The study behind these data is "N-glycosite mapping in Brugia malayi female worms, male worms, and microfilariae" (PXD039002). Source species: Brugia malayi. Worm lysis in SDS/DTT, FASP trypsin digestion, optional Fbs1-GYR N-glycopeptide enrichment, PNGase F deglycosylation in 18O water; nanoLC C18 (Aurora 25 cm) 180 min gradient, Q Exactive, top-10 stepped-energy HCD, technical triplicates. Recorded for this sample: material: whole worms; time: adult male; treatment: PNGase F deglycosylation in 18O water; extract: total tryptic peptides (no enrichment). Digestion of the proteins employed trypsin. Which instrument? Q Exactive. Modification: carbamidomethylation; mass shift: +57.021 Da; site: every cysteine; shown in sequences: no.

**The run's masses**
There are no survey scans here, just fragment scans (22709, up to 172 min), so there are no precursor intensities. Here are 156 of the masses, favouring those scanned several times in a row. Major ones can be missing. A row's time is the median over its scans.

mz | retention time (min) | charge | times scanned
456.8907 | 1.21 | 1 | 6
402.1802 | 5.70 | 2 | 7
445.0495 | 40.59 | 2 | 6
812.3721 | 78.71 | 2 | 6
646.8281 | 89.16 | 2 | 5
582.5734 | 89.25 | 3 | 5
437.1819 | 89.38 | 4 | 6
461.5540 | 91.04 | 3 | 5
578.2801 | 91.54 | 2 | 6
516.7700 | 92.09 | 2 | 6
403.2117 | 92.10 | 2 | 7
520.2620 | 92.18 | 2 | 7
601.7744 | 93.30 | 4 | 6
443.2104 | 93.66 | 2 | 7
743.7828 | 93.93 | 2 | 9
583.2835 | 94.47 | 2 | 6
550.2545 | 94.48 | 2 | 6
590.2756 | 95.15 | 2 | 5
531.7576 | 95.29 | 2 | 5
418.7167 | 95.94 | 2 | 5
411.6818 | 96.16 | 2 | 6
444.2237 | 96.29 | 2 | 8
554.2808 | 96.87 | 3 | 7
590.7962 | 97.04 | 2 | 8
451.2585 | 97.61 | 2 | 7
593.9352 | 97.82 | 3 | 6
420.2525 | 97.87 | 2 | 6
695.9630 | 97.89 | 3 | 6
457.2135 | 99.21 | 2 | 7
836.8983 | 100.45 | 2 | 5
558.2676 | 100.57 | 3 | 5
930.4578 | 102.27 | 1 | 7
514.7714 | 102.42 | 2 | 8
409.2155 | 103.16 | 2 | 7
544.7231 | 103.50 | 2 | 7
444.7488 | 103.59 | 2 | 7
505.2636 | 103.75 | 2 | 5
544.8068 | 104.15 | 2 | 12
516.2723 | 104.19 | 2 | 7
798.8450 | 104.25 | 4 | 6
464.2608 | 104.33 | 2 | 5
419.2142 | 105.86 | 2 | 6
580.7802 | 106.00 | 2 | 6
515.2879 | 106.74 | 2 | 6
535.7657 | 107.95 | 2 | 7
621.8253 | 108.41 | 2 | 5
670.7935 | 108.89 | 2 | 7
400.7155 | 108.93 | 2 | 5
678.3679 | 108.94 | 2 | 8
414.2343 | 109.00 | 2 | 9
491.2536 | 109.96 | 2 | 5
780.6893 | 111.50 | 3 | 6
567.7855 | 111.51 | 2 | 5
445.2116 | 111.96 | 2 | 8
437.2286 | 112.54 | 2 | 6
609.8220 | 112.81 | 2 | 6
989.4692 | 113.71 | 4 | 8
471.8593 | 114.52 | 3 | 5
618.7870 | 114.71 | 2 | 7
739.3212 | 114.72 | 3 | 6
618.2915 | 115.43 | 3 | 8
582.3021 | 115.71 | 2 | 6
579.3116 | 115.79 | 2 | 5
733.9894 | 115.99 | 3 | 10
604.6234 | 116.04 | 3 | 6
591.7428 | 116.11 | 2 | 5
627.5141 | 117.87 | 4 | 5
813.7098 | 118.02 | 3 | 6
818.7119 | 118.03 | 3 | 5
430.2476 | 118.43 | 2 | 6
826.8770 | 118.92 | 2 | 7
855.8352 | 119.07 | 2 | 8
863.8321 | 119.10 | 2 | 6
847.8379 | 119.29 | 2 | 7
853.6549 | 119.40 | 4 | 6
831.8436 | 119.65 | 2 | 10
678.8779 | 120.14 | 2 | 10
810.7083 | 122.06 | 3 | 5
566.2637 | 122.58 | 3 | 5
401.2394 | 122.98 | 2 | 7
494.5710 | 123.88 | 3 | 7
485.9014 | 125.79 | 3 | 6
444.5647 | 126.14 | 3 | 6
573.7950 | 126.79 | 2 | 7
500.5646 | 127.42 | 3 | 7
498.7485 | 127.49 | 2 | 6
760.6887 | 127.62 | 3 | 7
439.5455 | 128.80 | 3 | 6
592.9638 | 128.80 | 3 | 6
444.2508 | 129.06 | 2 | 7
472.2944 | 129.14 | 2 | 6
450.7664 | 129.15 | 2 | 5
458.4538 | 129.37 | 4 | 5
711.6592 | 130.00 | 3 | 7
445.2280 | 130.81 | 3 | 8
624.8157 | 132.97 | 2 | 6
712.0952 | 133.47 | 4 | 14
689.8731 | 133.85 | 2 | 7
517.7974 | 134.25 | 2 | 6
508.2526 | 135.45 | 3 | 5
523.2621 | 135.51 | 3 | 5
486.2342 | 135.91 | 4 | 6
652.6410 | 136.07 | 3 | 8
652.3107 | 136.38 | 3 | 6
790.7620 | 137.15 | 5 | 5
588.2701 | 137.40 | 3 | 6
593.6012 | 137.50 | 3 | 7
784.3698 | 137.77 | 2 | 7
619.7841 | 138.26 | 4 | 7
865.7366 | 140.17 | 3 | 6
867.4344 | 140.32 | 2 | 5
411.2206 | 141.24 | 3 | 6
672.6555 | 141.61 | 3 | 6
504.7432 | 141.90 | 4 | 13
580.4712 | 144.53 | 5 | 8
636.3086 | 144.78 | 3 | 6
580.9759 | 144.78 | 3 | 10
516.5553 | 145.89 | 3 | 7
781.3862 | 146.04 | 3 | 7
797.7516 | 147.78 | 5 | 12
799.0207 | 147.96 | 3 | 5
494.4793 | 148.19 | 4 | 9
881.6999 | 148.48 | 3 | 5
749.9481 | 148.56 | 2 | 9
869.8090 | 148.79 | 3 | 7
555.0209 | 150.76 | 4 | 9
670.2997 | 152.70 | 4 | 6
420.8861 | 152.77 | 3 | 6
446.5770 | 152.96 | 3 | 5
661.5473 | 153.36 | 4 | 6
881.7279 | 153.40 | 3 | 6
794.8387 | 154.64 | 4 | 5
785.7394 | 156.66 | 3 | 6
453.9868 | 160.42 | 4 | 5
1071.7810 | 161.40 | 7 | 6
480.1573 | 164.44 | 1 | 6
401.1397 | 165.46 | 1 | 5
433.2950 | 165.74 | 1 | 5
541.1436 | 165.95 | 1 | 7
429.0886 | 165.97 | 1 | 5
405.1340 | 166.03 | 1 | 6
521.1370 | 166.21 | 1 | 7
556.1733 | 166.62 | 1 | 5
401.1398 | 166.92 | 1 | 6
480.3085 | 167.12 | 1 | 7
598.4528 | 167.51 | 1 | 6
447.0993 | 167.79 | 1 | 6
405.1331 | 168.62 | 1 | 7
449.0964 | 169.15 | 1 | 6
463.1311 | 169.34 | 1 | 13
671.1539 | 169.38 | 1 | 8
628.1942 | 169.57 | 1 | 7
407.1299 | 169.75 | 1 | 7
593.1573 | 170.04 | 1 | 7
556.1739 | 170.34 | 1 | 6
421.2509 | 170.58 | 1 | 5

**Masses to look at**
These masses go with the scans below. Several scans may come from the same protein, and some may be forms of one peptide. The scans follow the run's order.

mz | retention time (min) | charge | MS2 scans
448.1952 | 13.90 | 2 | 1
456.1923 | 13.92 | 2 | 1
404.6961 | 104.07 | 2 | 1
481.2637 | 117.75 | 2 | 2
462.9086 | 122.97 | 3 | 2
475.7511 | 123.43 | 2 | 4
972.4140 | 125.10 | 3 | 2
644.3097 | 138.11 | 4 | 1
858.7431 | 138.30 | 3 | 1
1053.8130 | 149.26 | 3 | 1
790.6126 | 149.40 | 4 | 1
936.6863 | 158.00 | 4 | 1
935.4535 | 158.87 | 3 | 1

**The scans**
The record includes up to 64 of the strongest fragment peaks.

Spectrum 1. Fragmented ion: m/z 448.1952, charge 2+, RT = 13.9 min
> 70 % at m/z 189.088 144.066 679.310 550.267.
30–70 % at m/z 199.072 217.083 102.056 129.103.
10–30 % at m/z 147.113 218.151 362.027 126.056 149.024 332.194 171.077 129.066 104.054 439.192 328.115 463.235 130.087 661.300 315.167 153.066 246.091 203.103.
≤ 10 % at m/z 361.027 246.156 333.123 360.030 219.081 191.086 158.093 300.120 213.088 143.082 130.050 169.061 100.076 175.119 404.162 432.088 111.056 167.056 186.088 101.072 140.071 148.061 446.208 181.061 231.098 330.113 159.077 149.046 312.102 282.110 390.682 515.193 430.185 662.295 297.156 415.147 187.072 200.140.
Matches:
#1 DTESMNAK [99%]
Protein: Protein disulfide-isomerase (pdi, A0A1S0S010)
Peak annotations: 147.113 [y1 +K], 218.151 [y2 +A], 332.194 [y3 +N], 463.235 [y4 +M], 550.267 [y5 +S], 679.310 [y6 +E], 390.682 [y7^2+ +T], 217.083 [b2 +DT], 129.103 [y1-H2O], 130.087 [y1-NH3], 200.140 [y2-H2O], 315.167 [y3-NH3], 446.208 [y4-NH3], 661.300 [y6-H2O], 199.072 [b2-H2O], 328.115 [b3-H2O], 415.147 [b4-H2O], 189.088 [a2], 439.192 [prec-H2O^2+], 158.093 [NA-CO internal], 186.088 [NA internal], 191.086 [SM-CO internal], 203.103 [TE-CO internal], 213.088 [TE-H2O internal], 219.081 [SM internal], 231.098 [TE internal], 246.091 [MN internal], 333.123 [SMN internal], 404.162 [SMNA internal], 102.056 [imm. E], 104.054 [imm. M]

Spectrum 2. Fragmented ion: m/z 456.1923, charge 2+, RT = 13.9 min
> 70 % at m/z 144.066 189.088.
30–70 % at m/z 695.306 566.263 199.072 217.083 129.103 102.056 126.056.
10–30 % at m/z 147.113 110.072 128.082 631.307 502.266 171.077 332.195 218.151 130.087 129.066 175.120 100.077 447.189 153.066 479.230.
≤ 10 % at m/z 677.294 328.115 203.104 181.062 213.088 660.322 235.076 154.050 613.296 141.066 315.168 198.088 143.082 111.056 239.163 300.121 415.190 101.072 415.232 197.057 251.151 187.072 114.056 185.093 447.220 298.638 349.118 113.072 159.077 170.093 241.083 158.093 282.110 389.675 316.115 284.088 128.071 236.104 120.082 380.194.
Relative to scan 1, this peptide measures about 15.99 Da heavier. Shared peaks include that scan's b2, y1, y2 and y3. Shifted by that mass: that scan's y4 to 479.230, y5 to 566.263, y6 to 695.306.
Matches:
#1 DTESM(ox)NAK [99%]
Protein: Protein disulfide-isomerase (pdi, A0A1S0S010)
Peak annotations: 147.113 [y1 +K], 218.151 [y2 +A], 332.195 [y3 +N], 479.230 [y4 +M(ox)], 566.263 [y5 +S], 695.306 [y6 +E], 217.083 [b2 +DT], 129.103 [y1-H2O], 130.087 [y1-NH3], 315.168 [y3-NH3], 415.232 [y4-CH4SO], 502.266 [y5-CH4SO], 631.307 [y6-CH4SO], 677.294 [y6-H2O], 389.675 [y7-H2O^2+], 199.072 [b2-H2O], 328.115 [b3-H2O], 189.088 [a2], 447.189 [prec-H2O^2+], 235.076 [SM(ox) internal], 349.118 [SM(ox)N internal], 102.056 [imm. E]

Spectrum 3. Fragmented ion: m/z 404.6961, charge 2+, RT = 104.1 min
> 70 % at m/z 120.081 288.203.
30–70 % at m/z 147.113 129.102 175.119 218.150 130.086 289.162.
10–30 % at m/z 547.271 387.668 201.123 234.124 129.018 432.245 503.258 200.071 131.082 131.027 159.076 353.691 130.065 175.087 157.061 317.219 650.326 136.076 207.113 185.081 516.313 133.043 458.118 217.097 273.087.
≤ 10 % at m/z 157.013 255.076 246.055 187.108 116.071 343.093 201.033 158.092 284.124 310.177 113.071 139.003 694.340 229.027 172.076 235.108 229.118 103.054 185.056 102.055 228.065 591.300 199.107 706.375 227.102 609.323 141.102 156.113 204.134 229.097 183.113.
Matches:
#1 NFDDVAK [98%]
Protein: Protein disulfide-isomerase (pdi, A0A1S0S010)
Peak annotations: 147.113 [y1 +K], 218.150 [y2 +A], 317.219 [y3 +V], 432.245 [y4 +D], 547.271 [y5 +D], 694.340 [y6 +F], 129.102 [y1-H2O], 130.086 [y1-NH3], 201.123 [y2-NH3], 234.124 [a2], 120.081 [imm. F]

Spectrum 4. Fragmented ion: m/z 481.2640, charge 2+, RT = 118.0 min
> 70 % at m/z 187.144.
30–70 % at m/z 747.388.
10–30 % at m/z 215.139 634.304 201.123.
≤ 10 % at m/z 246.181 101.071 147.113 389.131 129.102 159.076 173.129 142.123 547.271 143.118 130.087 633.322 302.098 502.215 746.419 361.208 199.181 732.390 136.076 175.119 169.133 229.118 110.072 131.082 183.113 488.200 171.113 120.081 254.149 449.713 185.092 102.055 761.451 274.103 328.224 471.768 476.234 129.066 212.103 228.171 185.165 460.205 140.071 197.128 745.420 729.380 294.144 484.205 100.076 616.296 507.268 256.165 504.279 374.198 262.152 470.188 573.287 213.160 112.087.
Matches:
#1 TILSADDVK [99%]
Protein: Protein disulfide-isomerase (pdi, A0A1S0S010)
Peak annotations: 147.113 [y1 +K], 246.181 [y2 +V], 361.208 [y3 +D], 476.234 [y4 +D], 547.271 [y5 +A], 634.304 [y6 +S], 747.388 [y7 +L], 374.198 [y7^2+], 215.139 [b2 +TI], 328.224 [b3 +L], 129.102 [y1-H2O], 130.087 [y1-NH3], 228.171 [y2-H2O], 616.296 [y6-H2O], 729.380 [y7-H2O], 197.128 [b2-H2O], 187.144 [a2], 131.082 [SA-CO internal], 159.076 [SA internal], 173.129 [LS-CO internal], 183.113 [LS-H2O internal], 201.123 [LS internal], 274.103 [SAD internal], 302.098 [ADD internal], 389.131 [SADD internal]

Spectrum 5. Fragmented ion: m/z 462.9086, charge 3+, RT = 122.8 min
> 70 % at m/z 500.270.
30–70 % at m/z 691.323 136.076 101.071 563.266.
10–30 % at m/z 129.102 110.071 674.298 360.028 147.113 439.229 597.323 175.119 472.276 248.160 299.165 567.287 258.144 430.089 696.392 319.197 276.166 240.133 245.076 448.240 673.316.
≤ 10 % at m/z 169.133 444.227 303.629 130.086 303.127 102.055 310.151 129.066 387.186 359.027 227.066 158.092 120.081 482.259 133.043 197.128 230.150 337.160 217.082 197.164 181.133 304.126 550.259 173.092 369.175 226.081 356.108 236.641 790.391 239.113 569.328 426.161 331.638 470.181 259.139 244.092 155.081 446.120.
Matches:
#1 KEEIPVQDEATK [99%]
Protein: Protein dpy-30 homolog (bma-dpy-30, A0A0J9XYF2)
Peak annotations: 147.113 [y1 +K], 248.160 [y2 +T], 319.197 [y3 +A], 448.240 [y4 +E], 563.266 [y5 +D], 691.323 [y6 +Q], 790.391 [y7 +V], 444.227 [y8^2+ +P], 258.144 [b2 +KE], 387.186 [b3 +E], 500.270 [b4 +I], 597.323 [b5 +P], 299.165 [b5^2+], 696.392 [b6 +V], 129.102 [y1-H2O], 130.086 [y1-NH3], 673.316 [y6-H2O], 674.298 [y6-NH3], 337.160 [y6-H2O^2+], 240.133 [b2-H2O], 369.175 [b3-H2O], 482.259 [b4-H2O], 230.150 [a2], 472.276 [a4], 569.328 [a5], 169.133 [PV-CO internal], 197.128 [PV internal], 217.082 [DE-CO internal], 227.066 [DE-H2O internal], 244.092 [QD internal], 245.076 [DE internal], 101.071 [imm. Q], 102.055 [imm. E]
Probably co-isolated: ATHCYGQQYTR, 3+, precursor 462.21. Ions: 173.092 [b2], 175.119 [y1], 276.166 [y2], 310.151 [b3], 439.229 [y3], 470.181 [b4], 567.287 [y4]

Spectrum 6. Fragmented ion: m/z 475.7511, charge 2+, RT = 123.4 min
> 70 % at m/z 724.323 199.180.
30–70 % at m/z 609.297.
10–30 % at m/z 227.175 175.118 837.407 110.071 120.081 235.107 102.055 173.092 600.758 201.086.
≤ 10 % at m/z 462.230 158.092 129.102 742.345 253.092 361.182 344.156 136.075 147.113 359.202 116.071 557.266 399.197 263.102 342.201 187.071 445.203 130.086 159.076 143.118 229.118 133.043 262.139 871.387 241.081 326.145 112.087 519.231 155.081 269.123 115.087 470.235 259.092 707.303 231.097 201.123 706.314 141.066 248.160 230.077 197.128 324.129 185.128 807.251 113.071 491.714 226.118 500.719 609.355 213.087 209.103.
Matches:
#1 IIDFTGER [99%]
Protein: Protein disulfide-isomerase (pdi, A0A1S0S010)
Peak annotations: 175.118 [y1 +R], 361.182 [y3 +GE], 462.230 [y4 +T], 609.297 [y5 +F], 724.323 [y6 +D], 837.407 [y7 +I], 227.175 [b2 +II], 342.201 [b3 +D], 158.092 [y1-NH3], 344.156 [y3-NH3], 445.203 [y4-NH3], 706.314 [y6-H2O], 707.303 [y6-NH3], 199.180 [a2], 141.066 [TG-H2O internal], 159.076 [TG internal], 187.071 [GE internal], 201.123 [ID-CO internal], 229.118 [ID internal], 235.107 [DF-CO internal], 263.102 [DF internal], 102.055 [imm. E], 112.087 [imm. R-NH3], 120.081 [imm. F]
Probably co-isolated: LIAEEEGQSAHDK, 3+, precursor 476.23. Ions: 147.113 [y1], 262.139 [y2], 399.197 [y3], 470.235 [y4], 557.266 [y5], 742.345 [y7], 871.387 [y8]

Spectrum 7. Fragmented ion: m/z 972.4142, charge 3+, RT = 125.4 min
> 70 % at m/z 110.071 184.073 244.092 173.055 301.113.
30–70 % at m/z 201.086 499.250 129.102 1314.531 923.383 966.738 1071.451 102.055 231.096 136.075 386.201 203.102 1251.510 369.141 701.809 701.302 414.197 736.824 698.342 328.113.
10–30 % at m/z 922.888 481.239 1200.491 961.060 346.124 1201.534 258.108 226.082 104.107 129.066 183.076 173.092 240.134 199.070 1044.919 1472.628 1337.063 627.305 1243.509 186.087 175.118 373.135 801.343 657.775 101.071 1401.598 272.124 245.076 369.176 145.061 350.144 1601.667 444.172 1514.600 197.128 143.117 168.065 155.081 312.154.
Matches:
#1 DGAGLSDQEKAEAEAENEDEEAQHTEL [99%]
Protein: Protein disulfide-isomerase (pdi, A0A1S0S010)
Peak annotations: 499.250 [y4], 627.305 [y5 +Q], 698.342 [y6 +A], 1071.451 [y9 +DEE], 1200.491 [y10 +E], 1314.531 [y11 +N], 657.775 [y11^2+], 1514.600 [y13 +AE], 1251.510 [y22^2+], 173.055 [b2 +DG], 244.092 [b3 +A], 301.113 [b4 +G], 414.197 [b5 +L], 1201.534 [b12], 1401.598 [b14 +AE], 701.302 [b14^2+], 1472.628 [b15 +A], 736.824 [b15^2+], 1601.667 [b16 +E], 801.343 [b16^2+], 922.888 [b18^2+ +NE], 1044.919 [b20^2+ +DE], 481.239 [y4-H2O], 226.082 [b3-H2O], 145.061 [a2], 386.201 [a5], 966.738 [prec-NH3^3+], 129.066 [GA internal], 173.092 [AE-CO internal], 183.076 [AE-H2O internal], 186.087 [GAG internal], 201.086 [AE internal], 203.102 [TE-CO internal], 231.096 [TE internal], 245.076 [ED internal], 258.108 [QE internal], 272.124 [AEA internal], 373.135 [DQE internal], 444.172 [EAEN internal], 101.071 [imm. Q], 102.055 [imm. E], 110.071 [imm. H], 701.809 [b14^2+ iso1], 923.383 [b18^2+ iso1]

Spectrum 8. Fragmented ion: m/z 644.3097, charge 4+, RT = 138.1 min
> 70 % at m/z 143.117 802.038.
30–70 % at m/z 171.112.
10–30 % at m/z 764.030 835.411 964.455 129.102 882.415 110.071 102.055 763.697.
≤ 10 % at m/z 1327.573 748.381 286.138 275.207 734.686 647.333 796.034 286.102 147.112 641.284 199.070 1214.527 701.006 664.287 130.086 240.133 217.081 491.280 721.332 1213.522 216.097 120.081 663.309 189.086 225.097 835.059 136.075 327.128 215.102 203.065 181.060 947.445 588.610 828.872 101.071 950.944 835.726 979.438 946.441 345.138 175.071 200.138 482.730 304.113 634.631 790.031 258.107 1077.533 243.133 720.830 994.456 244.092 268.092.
Matches:
#1 AVDSTLSHPSATSENIESGAESEKK [99%]
Protein: Protein dpy-30 homolog (bma-dpy-30, A0A0J9XYF2)
Peak annotations: 147.112 [y1 +K], 275.207 [y2 +K], 491.280 [y4 +SE], 748.381 [y7 +GAE], 835.411 [y8 +S], 964.455 [y9 +E], 482.730 [y9^2+], 1077.533 [y10 +I], 882.415 [y17^2+], 588.610 [y17^3+], 950.944 [y18^2+ +H], 994.456 [y19^2+ +S], 663.309 [y19^3+], 701.006 [y20^3+ +L], 734.686 [y21^3+ +T], 763.697 [y22^3+ +S], 802.038 [y23^3+ +D], 835.059 [y24^3+ +V], 171.112 [b2 +AV], 286.138 [b3 +D], 129.102 [y1-H2O], 130.086 [y1-NH3], 946.441 [y9-H2O], 143.117 [a2], 175.071 [DS-CO internal], 189.086 [ST internal], 199.070 [SE-H2O internal], 203.065 [DS internal], 215.102 [VD internal], 216.097 [SGA internal], 217.081 [SE internal], 225.097 [SH internal], 243.133 [IE internal], 244.092 [EN internal], 258.107 [GAE internal], 286.102 [DST-H2O internal], 304.113 [DST internal], 345.138 [ESGA internal], 102.055 [imm. E], 110.071 [imm. H], 764.030 [y22^3+ iso1], 947.445 [y9-H2O iso1]

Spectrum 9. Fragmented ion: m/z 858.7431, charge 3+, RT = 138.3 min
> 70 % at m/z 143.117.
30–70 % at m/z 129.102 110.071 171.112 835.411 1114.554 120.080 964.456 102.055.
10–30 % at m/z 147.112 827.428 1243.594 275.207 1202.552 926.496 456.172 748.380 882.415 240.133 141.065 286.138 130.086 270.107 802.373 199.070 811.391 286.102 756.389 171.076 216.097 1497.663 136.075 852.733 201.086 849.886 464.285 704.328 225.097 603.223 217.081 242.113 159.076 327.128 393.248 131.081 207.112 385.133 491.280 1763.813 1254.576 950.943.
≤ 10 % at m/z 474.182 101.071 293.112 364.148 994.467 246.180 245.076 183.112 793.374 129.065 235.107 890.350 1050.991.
Same neutral mass as scan 8, at another charge and at about the same time. The peaks in common include that scan's y2, y4, y7, y8, y9, y17^2+, y18^2+ and y19^2+.
Matches:
#1 AVDSTLSHPSATSENIESGAESEKK [99%]
Protein: Protein dpy-30 homolog (bma-dpy-30, A0A0J9XYF2)
Peak annotations: 147.112 [y1 +K], 275.207 [y2 +K], 491.280 [y4 +SE], 748.380 [y7 +GAE], 835.411 [y8 +S], 964.456 [y9 +E], 704.328 [y13^2+], 1763.813 [y17], 882.415 [y17^2+], 950.943 [y18^2+ +H], 994.467 [y19^2+ +S], 1050.991 [y20^2+ +L], 1202.552 [y23^2+ +DST], 171.112 [b2 +AV], 286.138 [b3 +D], 811.391 [b8], 1497.663 [b15], 129.102 [y1-H2O], 130.086 [y1-NH3], 793.374 [b8-H2O], 143.117 [a2], 852.733 [prec-H2O^3+], 101.071 [GA-CO internal], 129.065 [GA internal], 131.081 [SA-CO internal], 141.065 [SA-H2O internal], 159.076 [SA internal], 199.070 [SE-H2O internal], 201.086 [AE internal], 216.097 [SGA internal], 217.081 [SE internal], 225.097 [SH internal], 102.055 [imm. E], 110.071 [imm. H]

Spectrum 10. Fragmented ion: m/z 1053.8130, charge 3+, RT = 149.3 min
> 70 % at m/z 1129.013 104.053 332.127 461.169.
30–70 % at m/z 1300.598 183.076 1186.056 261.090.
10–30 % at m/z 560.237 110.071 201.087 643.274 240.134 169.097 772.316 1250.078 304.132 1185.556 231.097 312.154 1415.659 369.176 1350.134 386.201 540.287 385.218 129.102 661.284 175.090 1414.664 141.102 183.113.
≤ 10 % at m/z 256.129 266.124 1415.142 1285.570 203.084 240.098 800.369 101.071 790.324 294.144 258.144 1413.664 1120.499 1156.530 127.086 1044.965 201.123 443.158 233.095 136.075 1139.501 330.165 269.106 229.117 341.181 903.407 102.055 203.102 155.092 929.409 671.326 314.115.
Matches:
#1 (ac)-SAMEVTEIPAAESEQMKEQVEEMHQQK [99%]
Protein: Protein dpy-30 homolog (bma-dpy-30, A0A0J9XYF2)
Peak annotations: 540.287 [y4], 671.326 [y5 +M], 800.369 [y6 +E], 929.409 [y7 +E], 1156.530 [y9 +QV], 1285.570 [y10 +E], 1413.664 [y11 +K], 1044.965 [y17^2+], 1129.013 [y19^2+ +PA], 1185.556 [y20^2+ +I], 1250.078 [y21^2+ +E], 1300.598 [y22^2+ +T], 1350.134 [y23^2+ +V], 1414.664 [y24^2+ +E], 201.087 [b2 +(ac)-SA], 332.127 [b3 +M], 461.169 [b4 +E], 560.237 [b5 +V], 661.284 [b6 +T], 790.324 [b7 +E], 903.407 [b8 +I], 129.102 [y1-H2O], 258.144 [y2-NH3], 385.218 [y3-H2O], 386.201 [y3-NH3], 1139.501 [y9-NH3], 1120.499 [y19-NH3^2+], 183.076 [b2-H2O], 314.115 [b3-H2O], 443.158 [b4-H2O], 643.274 [b6-H2O], 772.316 [b7-H2O], 102.055 [a1], 304.132 [a3], 141.102 [PA-CO internal], 169.097 [PA internal], 175.090 [AM-CO internal], 183.113 [VT-H2O internal], 201.123 [VT internal], 203.084 [AM internal], 203.102 [TE-CO internal], 229.117 [EV internal], 231.097 [TE internal], 233.095 [ME-CO internal], 240.134 [PAA internal], 261.090 [ME internal], 266.124 [HQ internal], 269.106 [MH internal], 312.154 [EVT-H2O internal], 330.165 [EVT internal], 369.176 [PAAE internal], 101.071 [imm. Q], 104.053 [imm. M], 110.071 [imm. H], 1186.056 [y20^2+ iso1]

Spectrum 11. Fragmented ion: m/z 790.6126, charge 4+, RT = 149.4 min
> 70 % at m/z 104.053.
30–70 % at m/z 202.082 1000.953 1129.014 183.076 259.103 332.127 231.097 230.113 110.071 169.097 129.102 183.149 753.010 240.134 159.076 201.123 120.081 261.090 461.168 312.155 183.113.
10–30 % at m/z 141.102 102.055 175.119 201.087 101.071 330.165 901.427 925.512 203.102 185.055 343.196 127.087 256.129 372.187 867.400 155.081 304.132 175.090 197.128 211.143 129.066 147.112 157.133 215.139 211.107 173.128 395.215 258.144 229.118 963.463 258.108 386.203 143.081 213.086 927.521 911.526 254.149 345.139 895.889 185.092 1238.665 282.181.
The same neutral mass as scan 10, at another charge and at about the same time. Recurring here: scan 10's b2, b3, b4 and y19^2+.
Matches:
#1 (ac)-SAMEVTEIPAAESEQMKEQVEEMHQQK [90%]
Protein: Protein dpy-30 homolog (bma-dpy-30, A0A0J9XYF2)
Peak annotations: 147.112 [y1 +K], 1129.014 [y19^2+], 753.010 [y19^3+], 867.400 [y22^3+ +TEI], 201.087 [b2 +(ac)-SA], 332.127 [b3 +M], 461.168 [b4 +E], 129.102 [y1-H2O], 258.144 [y2-NH3], 386.203 [y3-NH3], 183.076 [b2-H2O], 102.055 [a1], 304.132 [a3], 240.134 [PAA internal], 282.181 [IPA internal], 312.155 [EVT-H2O internal], 330.165 [EVT internal], 345.139 [SEQ internal], 101.071 [imm. Q], 104.053 [imm. M], 110.071 [imm. H]

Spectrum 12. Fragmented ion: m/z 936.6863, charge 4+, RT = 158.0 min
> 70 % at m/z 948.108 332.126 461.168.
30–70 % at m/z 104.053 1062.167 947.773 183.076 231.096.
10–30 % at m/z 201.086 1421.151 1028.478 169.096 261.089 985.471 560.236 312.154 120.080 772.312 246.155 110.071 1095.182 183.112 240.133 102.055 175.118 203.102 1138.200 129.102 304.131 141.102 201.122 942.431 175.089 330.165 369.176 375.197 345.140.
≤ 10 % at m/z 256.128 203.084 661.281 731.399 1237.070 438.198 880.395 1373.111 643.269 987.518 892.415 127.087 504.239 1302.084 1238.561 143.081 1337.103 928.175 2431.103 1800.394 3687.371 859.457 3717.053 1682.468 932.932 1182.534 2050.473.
Compared with scan 11, this peptide measures about 584.29 Da heavier. The peaks in common include scan 11's b2, b3 and b4. Moved by the same mass, divided by the ion's charge: that scan's y1 to 731.399 (y6 here), y19^2+ to 1421.151 (y24^2+ here), y19^3+ to 947.773 (y24^3+ here), y22^3+ to 1062.167 (y27^3+ here).
Matches:
#1 (ac)-SAMEVTEIPAAESEQMKEQVEEMHQQKVEEAR [99%]
Protein: Protein dpy-30 homolog (bma-dpy-30, A0A0J9XYF2)
Peak annotations: 175.118 [y1 +R], 246.155 [y2 +A], 375.197 [y3 +E], 504.239 [y4 +E], 731.399 [y6 +KV], 859.457 [y7 +Q], 987.518 [y8 +Q], 1237.070 [y20^2+], 1337.103 [y22^2+ +AE], 1421.151 [y24^2+ +PA], 947.773 [y24^3+], 985.471 [y25^3+ +I], 1028.478 [y26^3+ +E], 1062.167 [y27^3+ +T], 1095.182 [y28^3+ +V], 1138.200 [y29^3+ +E], 201.086 [b2 +(ac)-SA], 332.126 [b3 +M], 461.168 [b4 +E], 560.236 [b5 +V], 661.281 [b6 +T], 183.076 [b2-H2O], 643.269 [b6-H2O], 772.312 [b7-H2O], 102.055 [a1], 304.131 [a3], 141.102 [PA-CO internal], 143.081 [AA internal], 169.096 [PA internal], 175.089 [AM-CO internal], 183.112 [VT-H2O internal], 201.122 [VT internal], 203.084 [AM internal], 203.102 [TE-CO internal], 231.096 [TE internal], 240.133 [PAA internal], 261.089 [ME internal], 312.154 [EVT-H2O internal], 330.165 [EVT internal], 345.140 [SEQ internal], 369.176 [PAAE internal], 104.053 [imm. M], 110.071 [imm. H], 948.108 [y24^3+ iso1]

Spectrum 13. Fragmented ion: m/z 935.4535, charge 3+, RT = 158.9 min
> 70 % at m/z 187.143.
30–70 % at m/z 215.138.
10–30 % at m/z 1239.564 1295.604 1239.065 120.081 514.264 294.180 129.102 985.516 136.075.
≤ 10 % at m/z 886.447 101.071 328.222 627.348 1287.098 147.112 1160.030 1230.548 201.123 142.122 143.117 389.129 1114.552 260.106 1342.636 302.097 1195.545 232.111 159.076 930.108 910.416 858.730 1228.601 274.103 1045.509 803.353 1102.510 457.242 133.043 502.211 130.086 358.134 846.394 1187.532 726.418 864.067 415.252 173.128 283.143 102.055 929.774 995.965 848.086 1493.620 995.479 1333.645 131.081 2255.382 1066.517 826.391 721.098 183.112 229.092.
Against scan 4, this peptide measures about 1842.83 Da heavier. Recurring here: scan 4's b2, b3 and y1. Shifted by that mass, divided by the ion's charge: scan 4's y7^2+ to 1295.604 (y22^2+ here).
Matches:
#1 TILSADDVKDFQENNEVCVIGYFK [99%]
Protein: Protein disulfide-isomerase (pdi, A0A1S0S010)
Peak annotations: 147.112 [y1 +K], 294.180 [y2 +F], 457.242 [y3 +Y], 514.264 [y4 +G], 627.348 [y5 +I], 726.418 [y6 +V], 886.447 [y7 +C], 985.516 [y8 +V], 1114.552 [y9 +E], 1228.601 [y10 +N], 1342.636 [y11 +N], 995.479 [y16^2+], 1102.510 [y18^2+ +DV], 1160.030 [y19^2+ +D], 1195.545 [y20^2+ +A], 1239.065 [y21^2+ +S], 1295.604 [y22^2+ +L], 864.067 [y22^3+], 215.138 [b2 +TI], 328.222 [b3 +L], 415.252 [b4 +S], 910.416 [b16^2+], 129.102 [y1-H2O], 130.086 [y1-NH3], 1230.548 [y21-NH3^2+], 1287.098 [y22-NH3^2+], 187.143 [a2], 929.774 [prec-NH3^3+], 131.081 [SA-CO internal], 159.076 [SA internal], 173.128 [LS-CO internal], 183.112 [LS-H2O internal], 201.123 [LS internal], 229.092 [NN internal], 232.111 [VC-CO internal], 260.106 [VC internal], 274.103 [SAD internal], 302.097 [ADD internal], 358.134 [ENN internal], 389.129 [SADD internal], 101.071 [imm. Q], 102.055 [imm. E], 120.081 [imm. F], 133.043 [imm. C(cam)], 136.075 [imm. Y], 930.108 [prec-NH3^3+ iso1], 1239.564 [y21^2+ iso1]

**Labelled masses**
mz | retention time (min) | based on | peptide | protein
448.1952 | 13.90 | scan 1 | DTESMNAK | pdi
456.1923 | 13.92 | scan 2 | DTESM(ox)NAK | pdi
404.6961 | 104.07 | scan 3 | NFDDVAK | pdi
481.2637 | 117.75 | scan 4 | TILSADDVK | pdi
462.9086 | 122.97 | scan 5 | KEEIPVQDEATK | bma-dpy-30
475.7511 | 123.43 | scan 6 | IIDFTGER | pdi
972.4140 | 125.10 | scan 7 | DGAGLSDQEKAEAEAENEDEEAQHTEL | pdi
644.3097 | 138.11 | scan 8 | AVDSTLSHPSATSENIESGAESEKK | bma-dpy-30
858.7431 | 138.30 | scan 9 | AVDSTLSHPSATSENIESGAESEKK | bma-dpy-30
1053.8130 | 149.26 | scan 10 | (ac)-SAMEVTEIPAAESEQMKEQVEEMHQQK | bma-dpy-30
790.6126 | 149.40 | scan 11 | (ac)-SAMEVTEIPAAESEQMKEQVEEMHQQK | bma-dpy-30
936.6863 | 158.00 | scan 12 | (ac)-SAMEVTEIPAAESEQMKEQVEEMHQQKVEEAR | bma-dpy-30
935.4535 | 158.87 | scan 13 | TILSADDVKDFQENNEVCVIGYFK | pdi

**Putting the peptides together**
- Scans 1, 2, 3, 4, 6, 7 and 13: 6 peptides of Protein disulfide-isomerase (pdi, A0A1S0S010). These scans cover residues 141-172, 378-384, 455-462 and 477-503 of its 503 residues.
- Scans 5, 8, 9, 10, 11 and 12: 4 peptides of Protein dpy-30 homolog (bma-dpy-30, A0A0J9XYF2). These scans cover residues 2-70 of its 151 residues.